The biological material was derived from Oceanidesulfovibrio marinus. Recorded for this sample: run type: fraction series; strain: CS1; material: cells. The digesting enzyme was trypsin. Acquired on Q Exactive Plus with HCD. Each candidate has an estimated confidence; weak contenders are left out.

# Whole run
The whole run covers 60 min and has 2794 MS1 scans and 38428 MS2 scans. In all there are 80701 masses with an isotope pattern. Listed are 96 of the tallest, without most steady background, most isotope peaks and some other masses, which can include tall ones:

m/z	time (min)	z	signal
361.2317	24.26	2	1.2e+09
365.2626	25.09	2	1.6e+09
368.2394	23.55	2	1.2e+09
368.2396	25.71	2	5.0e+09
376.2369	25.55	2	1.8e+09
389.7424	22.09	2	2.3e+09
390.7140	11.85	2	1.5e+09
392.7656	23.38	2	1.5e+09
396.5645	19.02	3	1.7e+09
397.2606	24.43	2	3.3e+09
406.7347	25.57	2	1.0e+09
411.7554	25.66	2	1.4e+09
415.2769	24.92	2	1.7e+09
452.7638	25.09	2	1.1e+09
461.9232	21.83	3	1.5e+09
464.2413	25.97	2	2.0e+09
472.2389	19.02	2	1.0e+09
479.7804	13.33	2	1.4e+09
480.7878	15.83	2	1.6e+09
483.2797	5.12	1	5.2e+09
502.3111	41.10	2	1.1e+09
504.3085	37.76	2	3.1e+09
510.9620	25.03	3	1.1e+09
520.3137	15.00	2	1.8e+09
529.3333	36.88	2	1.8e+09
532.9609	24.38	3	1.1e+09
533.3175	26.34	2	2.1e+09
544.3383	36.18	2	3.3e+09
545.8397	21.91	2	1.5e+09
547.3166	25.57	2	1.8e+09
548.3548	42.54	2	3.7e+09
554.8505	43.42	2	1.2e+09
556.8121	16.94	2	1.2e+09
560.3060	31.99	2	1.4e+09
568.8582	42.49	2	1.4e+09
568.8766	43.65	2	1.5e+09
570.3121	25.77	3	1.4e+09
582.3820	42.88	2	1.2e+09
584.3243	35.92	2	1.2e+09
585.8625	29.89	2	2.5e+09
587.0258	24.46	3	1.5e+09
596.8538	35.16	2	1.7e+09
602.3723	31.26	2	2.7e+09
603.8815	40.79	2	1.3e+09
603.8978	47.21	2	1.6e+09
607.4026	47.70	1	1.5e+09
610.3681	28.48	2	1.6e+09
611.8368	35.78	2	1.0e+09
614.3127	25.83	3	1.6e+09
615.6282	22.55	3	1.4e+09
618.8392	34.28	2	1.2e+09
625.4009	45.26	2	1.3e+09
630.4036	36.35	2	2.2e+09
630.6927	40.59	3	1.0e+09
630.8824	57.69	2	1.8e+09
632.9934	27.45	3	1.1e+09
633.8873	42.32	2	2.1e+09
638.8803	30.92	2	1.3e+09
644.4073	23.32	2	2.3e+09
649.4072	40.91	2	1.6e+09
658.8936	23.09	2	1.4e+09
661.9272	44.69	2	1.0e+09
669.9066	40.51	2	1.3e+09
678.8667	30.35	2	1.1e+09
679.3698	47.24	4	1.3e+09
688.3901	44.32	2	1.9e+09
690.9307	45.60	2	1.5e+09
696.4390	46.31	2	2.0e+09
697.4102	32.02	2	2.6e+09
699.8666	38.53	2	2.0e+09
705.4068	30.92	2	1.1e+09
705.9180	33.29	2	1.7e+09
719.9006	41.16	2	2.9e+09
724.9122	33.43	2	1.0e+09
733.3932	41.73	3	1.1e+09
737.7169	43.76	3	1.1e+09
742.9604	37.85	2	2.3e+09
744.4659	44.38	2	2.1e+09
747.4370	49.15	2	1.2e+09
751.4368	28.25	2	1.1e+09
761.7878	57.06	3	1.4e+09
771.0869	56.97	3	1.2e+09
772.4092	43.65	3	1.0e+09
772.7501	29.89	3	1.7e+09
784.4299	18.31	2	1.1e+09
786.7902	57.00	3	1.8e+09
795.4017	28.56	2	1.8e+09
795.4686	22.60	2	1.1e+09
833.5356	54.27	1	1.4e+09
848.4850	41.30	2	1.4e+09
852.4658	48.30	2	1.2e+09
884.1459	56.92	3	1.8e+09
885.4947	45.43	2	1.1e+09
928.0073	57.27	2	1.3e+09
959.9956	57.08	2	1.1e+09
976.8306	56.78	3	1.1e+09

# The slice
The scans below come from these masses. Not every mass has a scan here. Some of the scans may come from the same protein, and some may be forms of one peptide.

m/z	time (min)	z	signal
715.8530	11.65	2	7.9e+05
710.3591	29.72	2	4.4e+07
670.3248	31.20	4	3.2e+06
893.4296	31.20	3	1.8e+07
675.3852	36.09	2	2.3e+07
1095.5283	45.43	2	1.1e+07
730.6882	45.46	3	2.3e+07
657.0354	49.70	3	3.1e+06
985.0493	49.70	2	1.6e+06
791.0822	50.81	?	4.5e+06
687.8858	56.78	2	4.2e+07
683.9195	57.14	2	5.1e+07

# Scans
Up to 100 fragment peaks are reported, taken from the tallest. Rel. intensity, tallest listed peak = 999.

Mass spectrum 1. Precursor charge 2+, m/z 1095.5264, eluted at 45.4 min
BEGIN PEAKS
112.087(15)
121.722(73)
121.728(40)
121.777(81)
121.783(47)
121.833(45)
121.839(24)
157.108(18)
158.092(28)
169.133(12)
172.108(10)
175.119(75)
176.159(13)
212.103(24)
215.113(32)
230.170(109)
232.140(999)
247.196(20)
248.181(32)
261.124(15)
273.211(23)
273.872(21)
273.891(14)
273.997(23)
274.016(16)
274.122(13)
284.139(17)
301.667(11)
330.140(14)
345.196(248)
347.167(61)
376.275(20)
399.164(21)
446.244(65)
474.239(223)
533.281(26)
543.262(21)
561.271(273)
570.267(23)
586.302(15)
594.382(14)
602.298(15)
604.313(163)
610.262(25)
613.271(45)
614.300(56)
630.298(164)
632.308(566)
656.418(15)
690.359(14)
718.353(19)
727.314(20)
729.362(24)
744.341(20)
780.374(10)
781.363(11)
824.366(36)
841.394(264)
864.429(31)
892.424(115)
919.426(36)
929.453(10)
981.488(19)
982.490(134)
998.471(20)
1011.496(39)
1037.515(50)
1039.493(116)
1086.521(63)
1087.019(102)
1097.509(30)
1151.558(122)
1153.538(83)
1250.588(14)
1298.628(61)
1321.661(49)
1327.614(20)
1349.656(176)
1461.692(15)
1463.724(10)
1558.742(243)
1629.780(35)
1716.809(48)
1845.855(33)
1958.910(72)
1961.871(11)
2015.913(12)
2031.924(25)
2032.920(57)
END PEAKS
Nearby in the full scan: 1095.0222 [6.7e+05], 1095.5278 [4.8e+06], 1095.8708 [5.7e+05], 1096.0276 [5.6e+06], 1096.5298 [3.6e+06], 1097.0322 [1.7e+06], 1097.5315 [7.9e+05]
Fragment assignments: 175.119 [y1+ +R] | 232.140 [y2+ +G] | 347.167 [y3+ +D] | 630.298 [y5+ +PW] | 744.341 [y6+ +N] | 841.394 [y7+ +P] | 1037.515 [y9+ +PV] | 1151.558 [y11+ +GG] | 1298.628 [y12+ +F] | 1461.692 [y13+ +Y] | 1558.742 [y14+ +P] | 1629.780 [y15+ +A] | 1716.809 [y16+ +S] | 1845.855 [y17+ +E] | 345.196 [b1+ +[TMT6plex]-D] | 474.239 [b2+ +E] | 561.271 [b3+ +S] | 632.308 [b4+ +A] | 729.362 [b5+ +P] | 892.424 [b6+ +Y] | 1039.493 [b7+ +F] | 1153.538 [b9+ +GG] | 1250.588 [b10+ +P] | 1349.656 [b11+ +V] | 1958.910 [b16+] | 157.108 [y1-H2O+] | 158.092 [y1-NH3+] | 215.113 [y2-NH3+] | 330.140 [y3-NH3+] | 613.271 [y5-NH3+] | 727.314 [y6-NH3+] | 824.366 [y7-NH3+] | 543.262 [b3-H2O+] | 614.300 [b4-H2O+] | 446.244 [a2+] | 533.281 [a3+] | 604.313 [a4+] | 864.429 [a6+] | 1011.496 [a7+] | 1321.661 [a11+] | 1086.521 [precursor-H2O++] | 1087.019 [precursor-NH3++] | 212.103 [internal PN] | 261.124 [internal PY] | 284.139 [internal PW] | 399.164 [internal PWD] | 610.262 [internal PNPWD] | 112.087 [R-NH3 immonium] | 230.170 [tag ion]
Sequence: [TMT6plex]-DESAPYFGGPVPNPWDGR
Certainty: almost certain

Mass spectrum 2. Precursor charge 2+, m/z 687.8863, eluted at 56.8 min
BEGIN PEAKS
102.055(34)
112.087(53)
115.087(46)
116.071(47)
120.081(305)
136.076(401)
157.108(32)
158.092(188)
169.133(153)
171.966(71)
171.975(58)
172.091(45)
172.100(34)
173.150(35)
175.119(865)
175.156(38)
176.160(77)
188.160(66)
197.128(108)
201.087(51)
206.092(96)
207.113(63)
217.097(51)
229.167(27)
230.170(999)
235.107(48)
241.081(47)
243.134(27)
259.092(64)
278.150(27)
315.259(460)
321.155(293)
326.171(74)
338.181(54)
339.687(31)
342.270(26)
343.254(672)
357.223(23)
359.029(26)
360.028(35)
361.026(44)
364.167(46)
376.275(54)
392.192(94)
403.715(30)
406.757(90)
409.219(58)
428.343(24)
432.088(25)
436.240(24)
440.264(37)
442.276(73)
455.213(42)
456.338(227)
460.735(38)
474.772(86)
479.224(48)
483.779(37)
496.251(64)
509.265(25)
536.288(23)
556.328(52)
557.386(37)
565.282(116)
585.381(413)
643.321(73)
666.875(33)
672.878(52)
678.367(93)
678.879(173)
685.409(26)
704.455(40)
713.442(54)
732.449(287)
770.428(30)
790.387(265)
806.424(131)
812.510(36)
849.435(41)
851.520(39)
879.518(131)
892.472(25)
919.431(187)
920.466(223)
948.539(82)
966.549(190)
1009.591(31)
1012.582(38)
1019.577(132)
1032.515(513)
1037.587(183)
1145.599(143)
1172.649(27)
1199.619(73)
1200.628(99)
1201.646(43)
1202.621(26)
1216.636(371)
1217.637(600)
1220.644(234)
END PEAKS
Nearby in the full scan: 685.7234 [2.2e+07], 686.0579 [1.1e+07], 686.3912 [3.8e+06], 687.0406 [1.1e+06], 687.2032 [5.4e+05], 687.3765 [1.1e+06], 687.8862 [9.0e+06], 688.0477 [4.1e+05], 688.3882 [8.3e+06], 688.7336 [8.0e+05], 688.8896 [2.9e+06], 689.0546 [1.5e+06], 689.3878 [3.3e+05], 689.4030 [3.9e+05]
Fragment assignments: 175.119 [y1+ +R] | 338.181 [y2+ +Y] | 409.219 [y3+ +A] | 496.251 [y4+ +S] | 643.321 [y5+ +F] | 790.387 [y6+ +F] | 919.431 [y7+ +E] | 1032.515 [y8+ +L] | 343.254 [b1+ +[TMT6plex]-I] | 456.338 [b2+ +L] | 585.381 [b3+ +E] | 732.449 [b4+ +F] | 879.518 [b5+ +F] | 966.549 [b6+ +S] | 1037.587 [b7+ +A] | 157.108 [y1-H2O+] | 158.092 [y1-NH3+] | 321.155 [y2-NH3+] | 392.192 [y3-NH3+] | 479.224 [y4-NH3+] | 948.539 [b6-H2O+] | 1019.577 [b7-H2O+] | 315.259 [a1+] | 428.343 [a2+] | 557.386 [a3+] | 704.455 [a4+] | 851.520 [a5+] | 1009.591 [a7+] | 678.879 [precursor-H2O++] | 207.113 [internal FS-CO] | 217.097 [internal FS-H2O] | 235.107 [internal FS] | 243.134 [internal LE] | 102.055 [E immonium] | 112.087 [R-NH3 immonium] | 120.081 [F immonium] | 136.076 [Y immonium] | 230.170 [tag ion]
Sequence: [TMT6plex]-ILEFFSAYR
Certainty: almost certain

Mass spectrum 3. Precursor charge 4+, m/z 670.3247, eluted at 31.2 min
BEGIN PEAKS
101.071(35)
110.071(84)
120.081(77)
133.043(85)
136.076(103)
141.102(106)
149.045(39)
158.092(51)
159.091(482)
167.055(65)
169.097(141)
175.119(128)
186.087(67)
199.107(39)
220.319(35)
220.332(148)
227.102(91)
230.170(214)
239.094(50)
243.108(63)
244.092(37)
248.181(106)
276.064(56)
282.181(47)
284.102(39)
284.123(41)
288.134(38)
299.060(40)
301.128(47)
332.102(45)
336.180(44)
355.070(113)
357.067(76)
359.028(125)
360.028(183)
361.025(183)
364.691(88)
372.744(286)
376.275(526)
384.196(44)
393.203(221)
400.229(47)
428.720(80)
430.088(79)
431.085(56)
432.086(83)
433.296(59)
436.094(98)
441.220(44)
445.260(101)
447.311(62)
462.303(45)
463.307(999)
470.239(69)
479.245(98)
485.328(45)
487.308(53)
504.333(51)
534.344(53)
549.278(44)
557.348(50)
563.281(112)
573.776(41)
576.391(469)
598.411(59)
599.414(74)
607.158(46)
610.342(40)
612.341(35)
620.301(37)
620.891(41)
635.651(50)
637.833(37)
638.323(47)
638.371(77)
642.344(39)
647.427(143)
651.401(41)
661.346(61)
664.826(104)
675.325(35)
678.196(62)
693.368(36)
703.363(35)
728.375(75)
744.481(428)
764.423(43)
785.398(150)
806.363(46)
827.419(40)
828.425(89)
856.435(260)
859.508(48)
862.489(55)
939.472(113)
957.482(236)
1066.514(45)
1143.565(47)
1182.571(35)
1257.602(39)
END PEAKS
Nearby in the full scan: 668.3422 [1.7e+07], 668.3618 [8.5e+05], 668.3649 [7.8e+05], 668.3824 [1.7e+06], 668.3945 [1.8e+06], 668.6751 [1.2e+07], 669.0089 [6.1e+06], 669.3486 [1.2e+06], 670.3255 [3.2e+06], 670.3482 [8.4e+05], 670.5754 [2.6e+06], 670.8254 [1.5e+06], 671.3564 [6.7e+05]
Fragment assignments: 376.275 [y1+ +K[TMT6plex]] | 463.307 [y2+ +S] | 576.391 [y3+ +L] | 647.427 [y4+ +A] | 744.481 [y5+ +P] | 372.744 [y5++] | 859.508 [y6+ +D] | 445.260 [b3+ +[TMT6plex]-GTG] | 728.375 [b6+ +PEG] | 785.398 [b7+ +G] | 856.435 [b8+ +A] | 957.482 [b9+ +T] | 1143.565 [b10+ +W] | 1257.602 [b11+ +N] | 939.472 [b9-H2O+] | 141.102 [internal PA-CO] | 158.092 [internal NA-CO] | 169.097 [internal PA] | 186.087 [internal NA] | 199.107 [internal PE-CO] | 227.102 [internal PE] | 243.108 [internal NAG] | 244.092 [internal EGG] | 276.064 [internal C[Carbamidomethyl]D] | 282.181 [internal PAL] | 284.123 [internal GPE] | 288.134 [internal TW] | 301.128 [internal WN] | 332.102 [internal GNC[Carbamidomethyl]] | 436.094 [internal C[Carbamidomethyl]C[Carbamidomethyl]D] | 133.043 [C(cam) immonium] | 159.091 [W immonium] | 230.170 [tag ion]
Sequence: [TMT6plex]-GTGPEGGATWNAGNC[Carbamidomethyl]C[Carbamidomethyl]DPALSK[TMT6plex]
Certainty: almost certain

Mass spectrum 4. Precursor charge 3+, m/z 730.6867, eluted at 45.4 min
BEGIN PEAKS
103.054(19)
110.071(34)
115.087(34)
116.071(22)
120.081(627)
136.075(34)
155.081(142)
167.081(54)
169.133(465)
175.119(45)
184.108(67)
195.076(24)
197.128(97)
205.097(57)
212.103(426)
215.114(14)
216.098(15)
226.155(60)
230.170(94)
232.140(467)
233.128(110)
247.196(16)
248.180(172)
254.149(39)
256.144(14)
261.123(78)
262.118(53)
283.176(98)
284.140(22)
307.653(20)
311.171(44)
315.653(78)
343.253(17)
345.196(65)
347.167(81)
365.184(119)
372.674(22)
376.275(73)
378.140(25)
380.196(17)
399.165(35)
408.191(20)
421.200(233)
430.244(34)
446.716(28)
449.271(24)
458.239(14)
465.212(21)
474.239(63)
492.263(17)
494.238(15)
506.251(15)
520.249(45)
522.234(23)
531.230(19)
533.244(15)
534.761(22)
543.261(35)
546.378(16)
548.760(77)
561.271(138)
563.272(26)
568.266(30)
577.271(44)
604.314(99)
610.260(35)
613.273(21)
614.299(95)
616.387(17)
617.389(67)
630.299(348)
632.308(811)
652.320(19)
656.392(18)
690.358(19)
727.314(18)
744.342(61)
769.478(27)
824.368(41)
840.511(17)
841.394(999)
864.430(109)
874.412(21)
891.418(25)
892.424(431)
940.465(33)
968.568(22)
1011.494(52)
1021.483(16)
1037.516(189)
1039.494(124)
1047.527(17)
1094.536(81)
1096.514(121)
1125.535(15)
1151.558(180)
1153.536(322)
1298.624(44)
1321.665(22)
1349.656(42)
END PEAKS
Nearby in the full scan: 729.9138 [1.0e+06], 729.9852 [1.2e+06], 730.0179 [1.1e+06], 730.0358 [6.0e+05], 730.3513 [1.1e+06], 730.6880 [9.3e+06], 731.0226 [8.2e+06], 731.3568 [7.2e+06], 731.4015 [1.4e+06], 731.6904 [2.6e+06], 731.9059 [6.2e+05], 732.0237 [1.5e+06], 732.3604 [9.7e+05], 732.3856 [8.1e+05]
Same neutral mass as scan 1, in a different charge state and at about the same time. Recurring here: scan 1's y2+, y3+, y5+, y6+, y7+, y9+, y11+ and y12+.
Fragment assignments: 175.119 [y1+ +R] | 232.140 [y2+ +G] | 347.167 [y3+ +D] | 533.244 [y4+ +W] | 630.299 [y5+ +P] | 315.653 [y5++] | 744.342 [y6+ +N] | 372.674 [y6++] | 841.394 [y7+ +P] | 421.200 [y7++] | 940.465 [y8+ +V] | 1037.516 [y9+ +P] | 1094.536 [y10+ +G] | 1151.558 [y11+ +G] | 1298.624 [y12+ +F] | 345.196 [b1+ +[TMT6plex]-D] | 474.239 [b2+ +E] | 561.271 [b3+ +S] | 632.308 [b4+ +A] | 892.424 [b6+ +PY] | 1039.494 [b7+ +F] | 1096.514 [b8+ +G] | 1153.536 [b9+ +G] | 1349.656 [b11+ +PV] | 215.114 [y2-NH3+] | 613.273 [y5-NH3+] | 727.314 [y6-NH3+] | 824.368 [y7-NH3+] | 543.261 [b3-H2O+] | 614.299 [b4-H2O+] | 874.412 [b6-H2O+] | 1021.483 [b7-H2O+] | 604.314 [a4+] | 864.430 [a6+] | 1011.494 [a7+] | 1125.535 [a9+] | 1321.665 [a11+] | 155.081 [internal GP] | 169.133 [internal PV-CO] | 184.108 [internal PN-CO] | 197.128 [internal PV] | 205.097 [internal FG] | 212.103 [internal PN] | 233.128 [internal PY-CO] | 254.149 [internal GPV] | 256.144 [internal PW-CO] | 261.123 [internal PY] | 262.118 [internal FGG] | 284.140 [internal PW] | 311.171 [internal VPN] | 399.165 [internal PWD] | 408.191 [internal PYF] | 465.212 [internal PYFG] | 522.234 [internal PYFGG] | 610.260 [internal PNPWD] | 120.081 [F immonium] | 136.075 [Y immonium] | 230.170 [tag ion]
Sequence: [TMT6plex]-DESAPYFGGPVPNPWDGR
Certainty: almost certain

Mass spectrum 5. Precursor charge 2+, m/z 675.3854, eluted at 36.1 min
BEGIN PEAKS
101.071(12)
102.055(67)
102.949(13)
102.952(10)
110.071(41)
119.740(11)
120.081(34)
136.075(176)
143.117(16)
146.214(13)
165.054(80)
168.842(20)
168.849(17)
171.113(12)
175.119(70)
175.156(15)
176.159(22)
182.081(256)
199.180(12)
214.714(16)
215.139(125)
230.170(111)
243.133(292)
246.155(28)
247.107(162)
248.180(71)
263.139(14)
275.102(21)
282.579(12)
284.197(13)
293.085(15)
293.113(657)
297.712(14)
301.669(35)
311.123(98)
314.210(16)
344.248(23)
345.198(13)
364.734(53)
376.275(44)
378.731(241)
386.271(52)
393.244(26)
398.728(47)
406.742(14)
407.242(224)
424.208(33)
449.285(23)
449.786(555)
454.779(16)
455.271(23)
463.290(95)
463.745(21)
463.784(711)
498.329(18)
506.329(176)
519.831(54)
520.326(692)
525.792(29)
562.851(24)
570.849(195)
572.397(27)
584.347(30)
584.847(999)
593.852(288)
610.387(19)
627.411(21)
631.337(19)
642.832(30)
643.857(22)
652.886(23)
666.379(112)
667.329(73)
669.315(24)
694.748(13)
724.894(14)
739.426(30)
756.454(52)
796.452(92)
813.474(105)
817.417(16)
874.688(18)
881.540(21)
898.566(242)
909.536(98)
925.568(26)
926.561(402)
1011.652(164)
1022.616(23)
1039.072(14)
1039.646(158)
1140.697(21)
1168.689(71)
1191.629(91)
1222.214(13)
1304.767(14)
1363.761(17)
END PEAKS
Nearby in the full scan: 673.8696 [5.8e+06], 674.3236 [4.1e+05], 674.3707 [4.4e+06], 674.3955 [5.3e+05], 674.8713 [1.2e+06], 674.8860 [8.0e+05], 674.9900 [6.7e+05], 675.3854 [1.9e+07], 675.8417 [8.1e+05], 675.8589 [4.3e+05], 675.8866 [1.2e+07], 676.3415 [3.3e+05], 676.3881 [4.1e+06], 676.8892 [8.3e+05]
Fragment assignments: 182.081 [y1+ +Y] | 311.123 [y2+ +E] | 424.208 [y3+ +I] | 386.271 [b1+ +[TMT6plex]-R] | 627.411 [b4+ +LGA] | 756.454 [b5+ +E] | 378.731 [b5++] | 813.474 [b6+ +G] | 407.242 [b6++] | 926.561 [b7+ +I] | 463.784 [b7++] | 1039.646 [b8+ +I] | 520.326 [b8++] | 1168.689 [b9+ +E] | 584.847 [b9++] | 293.113 [y2-H2O+] | 610.387 [b4-NH3+] | 739.426 [b5-NH3+] | 796.452 [b6-NH3+] | 398.728 [b6-NH3++] | 909.536 [b7-NH3+] | 454.779 [b7-H2O++] | 455.271 [b7-NH3++] | 1022.616 [b8-NH3+] | 898.566 [a7+] | 1011.652 [a8+] | 1140.697 [a9+] | 666.379 [precursor-H2O++] | 143.117 [internal LG-CO] | 171.113 [internal LG] | 215.139 [internal IE-CO] | 243.133 [internal IE] | 284.197 [internal GII] | 102.055 [E immonium] | 136.075 [Y immonium] | 230.170 [tag ion]
Sequence: [TMT6plex]-RLGAEGIIEY
Certainty: almost certain

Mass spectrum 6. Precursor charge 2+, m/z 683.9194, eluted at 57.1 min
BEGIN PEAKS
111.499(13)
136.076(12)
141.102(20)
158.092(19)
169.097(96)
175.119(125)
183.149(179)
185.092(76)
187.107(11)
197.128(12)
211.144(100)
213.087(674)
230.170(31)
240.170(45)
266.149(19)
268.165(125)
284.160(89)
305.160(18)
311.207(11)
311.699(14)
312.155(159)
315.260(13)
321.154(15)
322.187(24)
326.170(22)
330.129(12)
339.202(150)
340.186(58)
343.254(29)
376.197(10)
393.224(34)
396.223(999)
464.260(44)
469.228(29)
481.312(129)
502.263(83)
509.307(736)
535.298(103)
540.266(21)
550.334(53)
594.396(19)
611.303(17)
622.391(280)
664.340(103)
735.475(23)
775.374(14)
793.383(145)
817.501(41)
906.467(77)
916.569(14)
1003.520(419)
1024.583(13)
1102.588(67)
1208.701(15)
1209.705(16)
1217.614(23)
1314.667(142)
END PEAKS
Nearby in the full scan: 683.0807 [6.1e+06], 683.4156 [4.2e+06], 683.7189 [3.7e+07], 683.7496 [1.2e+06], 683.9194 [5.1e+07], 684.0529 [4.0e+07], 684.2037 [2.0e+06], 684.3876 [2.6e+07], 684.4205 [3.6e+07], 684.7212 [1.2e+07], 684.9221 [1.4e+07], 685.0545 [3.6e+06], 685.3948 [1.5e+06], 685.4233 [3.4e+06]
Fragment assignments: 175.119 [y1+ +R] | 550.334 [y4+ +VLY] | 1024.583 [y8+] | 343.254 [b1+ +[TMT6plex]-L] | 817.501 [b5+] | 916.569 [b6+ +V] | 158.092 [y1-NH3+] | 321.154 [y2-NH3+] | 315.260 [a1+] | 136.076 [Y immonium] | 230.170 [tag ion]
Sequence: [TMT6plex]-LFLVDVLYR
Certainty: more likely than not
Next best: [TMT6plex]-ITK[TMT6plex]PMYR (less likely)

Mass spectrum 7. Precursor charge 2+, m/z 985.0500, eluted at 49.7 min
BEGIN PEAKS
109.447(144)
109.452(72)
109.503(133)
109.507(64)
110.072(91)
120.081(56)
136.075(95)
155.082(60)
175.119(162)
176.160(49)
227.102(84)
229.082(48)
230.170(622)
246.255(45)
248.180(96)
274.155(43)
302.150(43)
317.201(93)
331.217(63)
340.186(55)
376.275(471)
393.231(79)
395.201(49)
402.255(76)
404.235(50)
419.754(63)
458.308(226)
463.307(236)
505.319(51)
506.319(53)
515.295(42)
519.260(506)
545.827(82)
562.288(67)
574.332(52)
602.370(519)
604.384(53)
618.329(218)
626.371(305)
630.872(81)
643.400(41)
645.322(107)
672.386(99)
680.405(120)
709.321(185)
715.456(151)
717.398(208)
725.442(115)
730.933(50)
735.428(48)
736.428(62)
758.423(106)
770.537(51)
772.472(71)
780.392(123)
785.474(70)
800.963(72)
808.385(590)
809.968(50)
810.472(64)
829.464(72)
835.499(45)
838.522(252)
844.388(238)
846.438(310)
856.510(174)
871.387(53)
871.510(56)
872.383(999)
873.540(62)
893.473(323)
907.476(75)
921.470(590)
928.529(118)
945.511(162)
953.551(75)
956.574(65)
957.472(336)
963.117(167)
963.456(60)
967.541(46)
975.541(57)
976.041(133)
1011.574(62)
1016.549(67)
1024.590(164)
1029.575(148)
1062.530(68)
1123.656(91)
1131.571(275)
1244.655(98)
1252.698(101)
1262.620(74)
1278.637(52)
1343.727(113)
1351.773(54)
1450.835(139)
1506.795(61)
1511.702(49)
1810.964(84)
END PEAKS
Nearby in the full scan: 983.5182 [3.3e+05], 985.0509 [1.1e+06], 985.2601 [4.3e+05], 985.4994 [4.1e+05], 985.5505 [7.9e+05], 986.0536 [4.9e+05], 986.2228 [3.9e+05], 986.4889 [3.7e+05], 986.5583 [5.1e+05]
Fragment assignments: 376.275 [y1+ +K[TMT6plex]] | 463.307 [y2+ +S] | 626.371 [y3+ +Y] | 725.442 [y4+ +V] | 838.522 [y5+ +L] | 953.551 [y6+ +D] | 1024.590 [y7+ +A] | 1123.656 [y8+ +V] | 1252.698 [y9+ +E] | 1351.773 [y10+ +V] | 1450.835 [y11+ +V] | 317.201 [b1+ +[TMT6plex]-S] | 404.235 [b2+ +S] | 519.260 [b3+ +D] | 618.329 [b4+ +V] | 717.398 [b5+ +V] | 846.438 [b6+ +E] | 945.511 [b7+ +V] | 1016.549 [b8+ +A] | 1131.571 [b9+ +D] | 1244.655 [b10+ +L] | 1343.727 [b11+ +V] | 1506.795 [b12+ +Y] | 976.041 [precursor-H2O++] | 136.075 [Y immonium] | 230.170 [tag ion]
Sequence: [TMT6plex]-SSDVVEVADLVYSK[TMT6plex]
Certainty: almost certain

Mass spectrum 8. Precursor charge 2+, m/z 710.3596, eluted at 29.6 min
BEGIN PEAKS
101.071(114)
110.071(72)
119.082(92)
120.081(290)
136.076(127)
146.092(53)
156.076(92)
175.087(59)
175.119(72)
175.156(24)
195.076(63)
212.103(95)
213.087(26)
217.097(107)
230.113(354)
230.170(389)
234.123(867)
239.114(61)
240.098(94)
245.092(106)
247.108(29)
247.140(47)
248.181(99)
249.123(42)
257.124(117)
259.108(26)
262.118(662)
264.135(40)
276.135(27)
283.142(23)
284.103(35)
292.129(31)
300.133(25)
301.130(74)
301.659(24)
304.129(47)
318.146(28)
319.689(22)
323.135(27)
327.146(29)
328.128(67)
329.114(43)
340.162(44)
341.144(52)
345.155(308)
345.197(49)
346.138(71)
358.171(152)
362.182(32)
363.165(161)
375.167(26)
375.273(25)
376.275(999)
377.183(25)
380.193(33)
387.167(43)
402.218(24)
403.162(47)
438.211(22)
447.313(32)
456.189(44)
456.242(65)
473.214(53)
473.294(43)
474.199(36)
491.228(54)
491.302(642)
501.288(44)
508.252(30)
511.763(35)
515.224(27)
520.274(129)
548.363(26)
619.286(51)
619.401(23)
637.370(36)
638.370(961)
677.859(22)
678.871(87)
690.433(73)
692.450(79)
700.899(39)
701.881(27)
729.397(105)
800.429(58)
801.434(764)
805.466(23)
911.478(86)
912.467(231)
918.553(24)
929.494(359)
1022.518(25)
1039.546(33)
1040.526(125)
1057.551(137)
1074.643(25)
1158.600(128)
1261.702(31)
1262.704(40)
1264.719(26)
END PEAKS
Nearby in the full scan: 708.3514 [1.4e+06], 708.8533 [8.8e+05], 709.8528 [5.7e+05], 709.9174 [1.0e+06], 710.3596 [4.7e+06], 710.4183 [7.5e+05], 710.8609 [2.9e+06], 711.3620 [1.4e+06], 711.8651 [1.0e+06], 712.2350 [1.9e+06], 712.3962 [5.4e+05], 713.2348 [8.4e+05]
Fragment assignments: 376.275 [y1+ +K[TMT6plex]] | 491.302 [y2+ +D] | 638.370 [y3+ +F] | 801.434 [y4+ +Y] | 929.494 [y5+ +Q] | 1057.551 [y6+ +Q] | 1158.600 [y7+ +T] | 262.118 [b2+ +NF] | 363.165 [b3+ +T] | 491.228 [b4+ +Q] | 619.286 [b5+ +Q] | 473.294 [y2-H2O+] | 911.478 [y5-H2O+] | 912.467 [y5-NH3+] | 456.242 [y5-H2O++] | 1039.546 [y6-H2O+] | 1040.526 [y6-NH3+] | 520.274 [y6-H2O++] | 245.092 [b2-NH3+] | 345.155 [b3-H2O+] | 346.138 [b3-NH3+] | 473.214 [b4-H2O+] | 474.199 [b4-NH3+] | 234.123 [a2+] | 212.103 [internal TQ-H2O] | 230.113 [internal TQ] | 249.123 [internal FT] | 257.124 [internal QQ] | 264.135 [internal QY-CO] | 292.129 [internal QY] | 340.162 [internal TQQ-H2O] | 358.171 [internal TQQ] | 377.183 [internal FTQ] | 101.071 [Q immonium] | 120.081 [F immonium] | 136.076 [Y immonium] | 230.170 [tag ion]
Sequence: NFTQQYFDK[TMT6plex]
Certainty: almost certain

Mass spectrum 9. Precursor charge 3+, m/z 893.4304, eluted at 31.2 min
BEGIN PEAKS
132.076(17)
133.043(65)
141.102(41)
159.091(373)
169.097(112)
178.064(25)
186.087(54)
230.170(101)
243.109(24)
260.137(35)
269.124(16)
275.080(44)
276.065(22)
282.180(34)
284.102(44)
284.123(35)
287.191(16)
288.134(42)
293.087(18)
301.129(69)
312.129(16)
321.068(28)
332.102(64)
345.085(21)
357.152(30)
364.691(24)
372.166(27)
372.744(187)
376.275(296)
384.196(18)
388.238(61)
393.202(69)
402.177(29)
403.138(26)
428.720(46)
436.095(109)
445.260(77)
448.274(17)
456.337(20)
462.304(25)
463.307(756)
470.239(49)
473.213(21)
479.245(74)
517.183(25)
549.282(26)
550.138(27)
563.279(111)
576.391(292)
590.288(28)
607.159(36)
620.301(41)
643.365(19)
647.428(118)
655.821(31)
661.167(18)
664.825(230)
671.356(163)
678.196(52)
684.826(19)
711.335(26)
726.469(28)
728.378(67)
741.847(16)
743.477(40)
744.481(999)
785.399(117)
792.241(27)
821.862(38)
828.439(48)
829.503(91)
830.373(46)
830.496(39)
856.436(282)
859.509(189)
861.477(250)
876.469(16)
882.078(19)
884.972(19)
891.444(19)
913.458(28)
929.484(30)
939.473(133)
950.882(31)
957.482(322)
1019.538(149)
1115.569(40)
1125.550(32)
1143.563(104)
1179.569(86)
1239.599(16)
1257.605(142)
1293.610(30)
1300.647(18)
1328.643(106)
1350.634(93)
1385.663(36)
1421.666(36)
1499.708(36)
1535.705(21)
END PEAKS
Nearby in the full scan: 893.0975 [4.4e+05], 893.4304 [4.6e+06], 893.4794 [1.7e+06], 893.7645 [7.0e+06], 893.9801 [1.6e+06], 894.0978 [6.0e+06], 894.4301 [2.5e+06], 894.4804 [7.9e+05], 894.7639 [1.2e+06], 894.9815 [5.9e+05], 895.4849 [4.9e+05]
The same neutral mass as scan 3, in a different charge state and at about the same time. Recurring here: scan 3's b11+, y1+, y2+, y3+, y4+, y5+, y5++ and y6+.
Fragment assignments: 376.275 [y1+ +K[TMT6plex]] | 463.307 [y2+ +S] | 576.391 [y3+ +L] | 647.428 [y4+ +A] | 744.481 [y5+ +P] | 372.744 [y5++] | 859.509 [y6+ +D] | 1019.538 [y7+ +C[Carbamidomethyl]] | 1179.569 [y8+ +C[Carbamidomethyl]] | 590.288 [y8++] | 1293.610 [y9+ +N] | 1350.634 [y10+ +G] | 1421.666 [y11+ +A] | 711.335 [y11++] | 1535.705 [y12+ +N] | 287.191 [b1+ +[TMT6plex]-G] | 388.238 [b2+ +T] | 445.260 [b3+ +G] | 671.356 [b5+ +PE] | 728.378 [b6+ +G] | 785.399 [b7+ +G] | 856.436 [b8+ +A] | 957.482 [b9+ +T] | 1143.563 [b10+ +W] | 1257.605 [b11+ +N] | 1328.643 [b12+ +A] | 1385.663 [b13+ +G] | 1499.708 [b14+ +N] | 726.469 [y5-H2O+] | 939.473 [b9-H2O+] | 1125.550 [b10-H2O+] | 1239.599 [b11-H2O+] | 643.365 [a5+] | 828.439 [a8+] | 929.484 [a9+] | 1115.569 [a10+] | 1300.647 [a12+] | 141.102 [internal PA-CO] | 169.097 [internal PA] | 186.087 [internal NA] | 243.109 [internal NAG] | 260.137 [internal TW-CO] | 275.080 [internal NC[Carbamidomethyl]] | 276.065 [internal C[Carbamidomethyl]D] | 282.180 [internal PAL] | 284.123 [internal GPE] | 288.134 [internal TW] | 301.129 [internal WN] | 321.068 [internal C[Carbamidomethyl]C[Carbamidomethyl]] | 332.102 [internal GNC[Carbamidomethyl]] | 357.152 [internal NAGN] | 372.166 [internal WNA] | 402.177 [internal TWN] | 403.138 [internal AGNC[Carbamidomethyl]] | 436.095 [internal C[Carbamidomethyl]C[Carbamidomethyl]D] | 473.213 [internal ATWN] | 550.138 [internal NC[Carbamidomethyl]C[Carbamidomethyl]D] | 133.043 [C(cam) immonium] | 159.091 [W immonium] | 230.170 [tag ion]
Sequence: [TMT6plex]-GTGPEGGATWNAGNC[Carbamidomethyl]C[Carbamidomethyl]DPALSK[TMT6plex]
Certainty: almost certain

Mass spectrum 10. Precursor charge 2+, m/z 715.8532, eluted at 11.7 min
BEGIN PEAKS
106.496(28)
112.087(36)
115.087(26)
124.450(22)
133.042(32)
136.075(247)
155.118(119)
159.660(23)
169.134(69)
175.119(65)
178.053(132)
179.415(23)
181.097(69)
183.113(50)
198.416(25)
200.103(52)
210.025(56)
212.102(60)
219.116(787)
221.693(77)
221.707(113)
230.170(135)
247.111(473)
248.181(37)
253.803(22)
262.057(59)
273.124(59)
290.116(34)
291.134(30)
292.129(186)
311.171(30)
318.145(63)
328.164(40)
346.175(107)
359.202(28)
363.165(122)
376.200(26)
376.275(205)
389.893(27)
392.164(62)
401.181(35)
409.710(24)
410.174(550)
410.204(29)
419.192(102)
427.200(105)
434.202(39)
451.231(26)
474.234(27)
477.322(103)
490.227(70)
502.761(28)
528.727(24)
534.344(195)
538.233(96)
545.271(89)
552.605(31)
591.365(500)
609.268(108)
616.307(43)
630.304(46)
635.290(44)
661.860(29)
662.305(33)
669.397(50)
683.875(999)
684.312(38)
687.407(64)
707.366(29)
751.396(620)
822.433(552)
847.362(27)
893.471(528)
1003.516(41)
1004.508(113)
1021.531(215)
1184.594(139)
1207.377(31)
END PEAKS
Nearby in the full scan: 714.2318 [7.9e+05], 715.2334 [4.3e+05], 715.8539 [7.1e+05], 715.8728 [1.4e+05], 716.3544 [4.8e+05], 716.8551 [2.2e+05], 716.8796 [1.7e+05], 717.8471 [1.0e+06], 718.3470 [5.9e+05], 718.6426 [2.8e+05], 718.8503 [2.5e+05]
Fragment assignments: 376.275 [y1+ +K[TMT6plex]] | 477.322 [y2+ +T] | 534.344 [y3+ +G] | 591.365 [y4+ +G] | 751.396 [y5+ +C[Carbamidomethyl]] | 376.200 [y5++] | 822.433 [y6+ +A] | 893.471 [y7+ +A] | 1021.531 [y8+ +Q] | 1184.594 [y9+ +Y] | 247.111 [b2+ +M[Oxidation]V] | 410.174 [b3+ +Y] | 538.233 [b4+ +Q] | 609.268 [b5+ +A] | 1003.516 [y8-H2O+] | 1004.508 [y8-NH3+] | 183.113 [b2-CH4SO+] | 346.175 [b3-CH4SO+] | 392.164 [b3-H2O+] | 474.234 [b4-CH4SO+] | 545.271 [b5-CH4SO+] | 616.307 [b6-CH4SO+] | 219.116 [a2+] | 200.103 [internal QA] | 292.129 [internal YQ] | 363.165 [internal YQA] | 434.202 [internal YQAA] | 133.042 [C(cam) immonium] | 136.075 [Y immonium] | 230.170 [tag ion]
Sequence: M[Oxidation]VYQAAC[Carbamidomethyl]GGTK[TMT6plex]
Certainty: almost certain

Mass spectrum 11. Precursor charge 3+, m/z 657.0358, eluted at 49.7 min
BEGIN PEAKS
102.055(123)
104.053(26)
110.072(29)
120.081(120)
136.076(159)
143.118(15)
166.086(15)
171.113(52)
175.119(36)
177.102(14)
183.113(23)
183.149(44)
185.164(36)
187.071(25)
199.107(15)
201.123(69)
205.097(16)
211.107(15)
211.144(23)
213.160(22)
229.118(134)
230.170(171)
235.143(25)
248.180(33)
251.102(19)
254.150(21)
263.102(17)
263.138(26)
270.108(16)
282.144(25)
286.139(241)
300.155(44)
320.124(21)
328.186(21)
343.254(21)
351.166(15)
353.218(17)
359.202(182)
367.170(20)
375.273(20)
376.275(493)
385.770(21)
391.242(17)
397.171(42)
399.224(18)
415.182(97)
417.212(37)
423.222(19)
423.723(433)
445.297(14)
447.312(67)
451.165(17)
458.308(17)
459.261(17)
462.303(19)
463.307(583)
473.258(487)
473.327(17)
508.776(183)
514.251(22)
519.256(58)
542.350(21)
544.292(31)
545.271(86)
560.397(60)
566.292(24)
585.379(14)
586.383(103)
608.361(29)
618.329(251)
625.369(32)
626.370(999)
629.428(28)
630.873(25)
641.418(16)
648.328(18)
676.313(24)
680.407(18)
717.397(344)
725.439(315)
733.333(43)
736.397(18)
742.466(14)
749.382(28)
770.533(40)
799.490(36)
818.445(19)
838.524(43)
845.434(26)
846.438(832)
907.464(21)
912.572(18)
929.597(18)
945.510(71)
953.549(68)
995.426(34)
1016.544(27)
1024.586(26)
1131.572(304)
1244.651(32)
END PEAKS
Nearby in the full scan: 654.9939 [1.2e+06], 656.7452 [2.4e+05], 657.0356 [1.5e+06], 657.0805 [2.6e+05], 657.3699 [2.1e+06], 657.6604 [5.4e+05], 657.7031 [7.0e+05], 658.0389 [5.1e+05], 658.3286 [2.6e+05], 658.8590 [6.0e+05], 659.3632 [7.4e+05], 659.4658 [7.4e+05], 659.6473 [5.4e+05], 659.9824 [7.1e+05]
The same neutral mass as scan 7, at another charge and at about the same time. The peaks in common include that scan's b10+, y1+, y2+, y3+, y4+, y5+, y6+ and y7+.
Fragment assignments: 376.275 [y1+ +K[TMT6plex]] | 463.307 [y2+ +S] | 626.370 [y3+ +Y] | 725.439 [y4+ +V] | 838.524 [y5+ +L] | 953.549 [y6+ +D] | 1024.586 [y7+ +A] | 519.256 [b3+ +[TMT6plex]-SSD] | 618.329 [b4+ +V] | 717.397 [b5+ +V] | 846.438 [b6+ +E] | 945.510 [b7+ +V] | 1016.544 [b8+ +A] | 1131.572 [b9+ +D] | 1244.651 [b10+ +L] | 445.297 [y2-H2O+] | 608.361 [y3-H2O+] | 818.445 [a6+] | 143.118 [internal VA-CO] | 171.113 [internal VA] | 185.164 [internal LV-CO] | 187.071 [internal AD] | 201.123 [internal VE-CO] | 211.107 [internal VE-H2O] | 213.160 [internal LV] | 229.118 [internal VE] | 235.143 [internal VY-CO] | 251.102 [internal YS] | 263.138 [internal VY] | 282.144 [internal EVA-H2O] | 286.139 [internal VAD] | 300.155 [internal EVA] | 328.186 [internal VVE] | 399.224 [internal VEVA] | 415.182 [internal EVAD] | 102.055 [E immonium] | 136.076 [Y immonium] | 230.170 [tag ion]
Sequence: [TMT6plex]-SSDVVEVADLVYSK[TMT6plex]
Certainty: almost certain

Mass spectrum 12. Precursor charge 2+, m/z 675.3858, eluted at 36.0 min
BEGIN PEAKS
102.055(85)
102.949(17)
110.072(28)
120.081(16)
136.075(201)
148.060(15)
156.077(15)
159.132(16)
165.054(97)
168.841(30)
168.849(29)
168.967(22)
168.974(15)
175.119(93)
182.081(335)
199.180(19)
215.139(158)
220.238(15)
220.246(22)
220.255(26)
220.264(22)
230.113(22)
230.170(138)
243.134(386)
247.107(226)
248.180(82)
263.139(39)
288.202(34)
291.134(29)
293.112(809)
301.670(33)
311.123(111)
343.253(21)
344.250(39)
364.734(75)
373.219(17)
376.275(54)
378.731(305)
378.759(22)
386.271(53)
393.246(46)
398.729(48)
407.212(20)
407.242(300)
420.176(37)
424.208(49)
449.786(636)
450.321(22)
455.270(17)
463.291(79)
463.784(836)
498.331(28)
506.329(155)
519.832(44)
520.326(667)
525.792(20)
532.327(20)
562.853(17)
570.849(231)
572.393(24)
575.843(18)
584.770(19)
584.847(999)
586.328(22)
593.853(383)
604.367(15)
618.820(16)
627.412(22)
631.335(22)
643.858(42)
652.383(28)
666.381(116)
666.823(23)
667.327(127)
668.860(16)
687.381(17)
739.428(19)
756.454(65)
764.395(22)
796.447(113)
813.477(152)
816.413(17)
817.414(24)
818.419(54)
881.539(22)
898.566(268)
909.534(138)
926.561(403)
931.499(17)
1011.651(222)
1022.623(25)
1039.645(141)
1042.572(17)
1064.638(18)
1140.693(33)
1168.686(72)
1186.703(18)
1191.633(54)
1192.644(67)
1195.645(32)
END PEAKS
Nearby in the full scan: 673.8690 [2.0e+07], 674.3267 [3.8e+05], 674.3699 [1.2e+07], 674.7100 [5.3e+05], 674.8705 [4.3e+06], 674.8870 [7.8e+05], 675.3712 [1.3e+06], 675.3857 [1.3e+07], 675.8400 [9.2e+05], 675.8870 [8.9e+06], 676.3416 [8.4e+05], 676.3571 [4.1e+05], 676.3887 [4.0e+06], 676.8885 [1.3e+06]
The same precursor as scan 5 and at about the same time. The peaks in common include scan 5's b7++, b8+, b8++, b9+, b9++, y1+, y2+ and y3+.
Fragment assignments: 182.081 [y1+ +Y] | 311.123 [y2+ +E] | 424.208 [y3+ +I] | 386.271 [b1+ +[TMT6plex]-R] | 627.412 [b4+ +LGA] | 756.454 [b5+ +E] | 378.731 [b5++] | 813.477 [b6+ +G] | 407.242 [b6++] | 926.561 [b7+ +I] | 463.784 [b7++] | 1039.645 [b8+ +I] | 520.326 [b8++] | 1168.686 [b9+ +E] | 584.847 [b9++] | 293.112 [y2-H2O+] | 739.428 [b5-NH3+] | 796.447 [b6-NH3+] | 398.729 [b6-NH3++] | 909.534 [b7-NH3+] | 455.270 [b7-NH3++] | 1022.623 [b8-NH3+] | 575.843 [b9-H2O++] | 898.566 [a7+] | 1011.651 [a8+] | 1140.693 [a9+] | 666.381 [precursor-H2O++] | 215.139 [internal IE-CO] | 243.134 [internal IE] | 102.055 [E immonium] | 136.075 [Y immonium] | 230.170 [tag ion]
Sequence: [TMT6plex]-RLGAEGIIEY
Certainty: almost certain

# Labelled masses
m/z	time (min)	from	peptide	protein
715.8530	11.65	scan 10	M[Oxidation]VYQAAC[Carbamidomethyl]GGTK[TMT6plex]	Dienelactone hydrolase domain-containing protein (A0ABX6NKX3)
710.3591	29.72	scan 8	NFTQQYFDK[TMT6plex]	hisG
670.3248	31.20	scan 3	[TMT6plex]-GTGPEGGATWNAGNC[Carbamidomethyl]C[Carbamidomethyl]DPALSK[TMT6plex]	Dienelactone hydrolase domain-containing protein (A0ABX6NKX3)
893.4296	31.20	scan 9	[TMT6plex]-GTGPEGGATWNAGNC[Carbamidomethyl]C[Carbamidomethyl]DPALSK[TMT6plex]	Dienelactone hydrolase domain-containing protein (A0ABX6NKX3)
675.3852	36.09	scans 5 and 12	[TMT6plex]-RLGAEGIIEY	hisG
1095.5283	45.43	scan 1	[TMT6plex]-DESAPYFGGPVPNPWDGR	Dienelactone hydrolase domain-containing protein (A0ABX6NKX3)
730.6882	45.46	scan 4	[TMT6plex]-DESAPYFGGPVPNPWDGR	Dienelactone hydrolase domain-containing protein (A0ABX6NKX3)
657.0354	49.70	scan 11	[TMT6plex]-SSDVVEVADLVYSK[TMT6plex]	hisG
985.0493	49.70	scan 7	[TMT6plex]-SSDVVEVADLVYSK[TMT6plex]	hisG
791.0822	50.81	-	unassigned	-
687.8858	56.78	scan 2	[TMT6plex]-ILEFFSAYR	Dienelactone hydrolase domain-containing protein (A0ABX6NKX3)
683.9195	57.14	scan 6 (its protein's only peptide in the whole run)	[TMT6plex]-LFLVDVLYR (uncertain)	ArsR family transcriptional regulator (A0A6P1ZC63), if the peptide is right (rests on one peptide)

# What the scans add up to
- Scans 1, 2, 3, 4, 9 and 10: 4 peptides of Dienelactone hydrolase domain-containing protein (E8L03_17895, A0ABX6NKX3). These scans cover residues 199-220, 257-267, 300-317 and 398-406 of its 406 residues.
- Scans 5, 7, 8, 11 and 12: 3 peptides of ATP phosphoribosyltransferase (hisG, A0A6P1ZJL5). These scans cover residues 80-93, 128-136 and 278-287 of its 293 residues.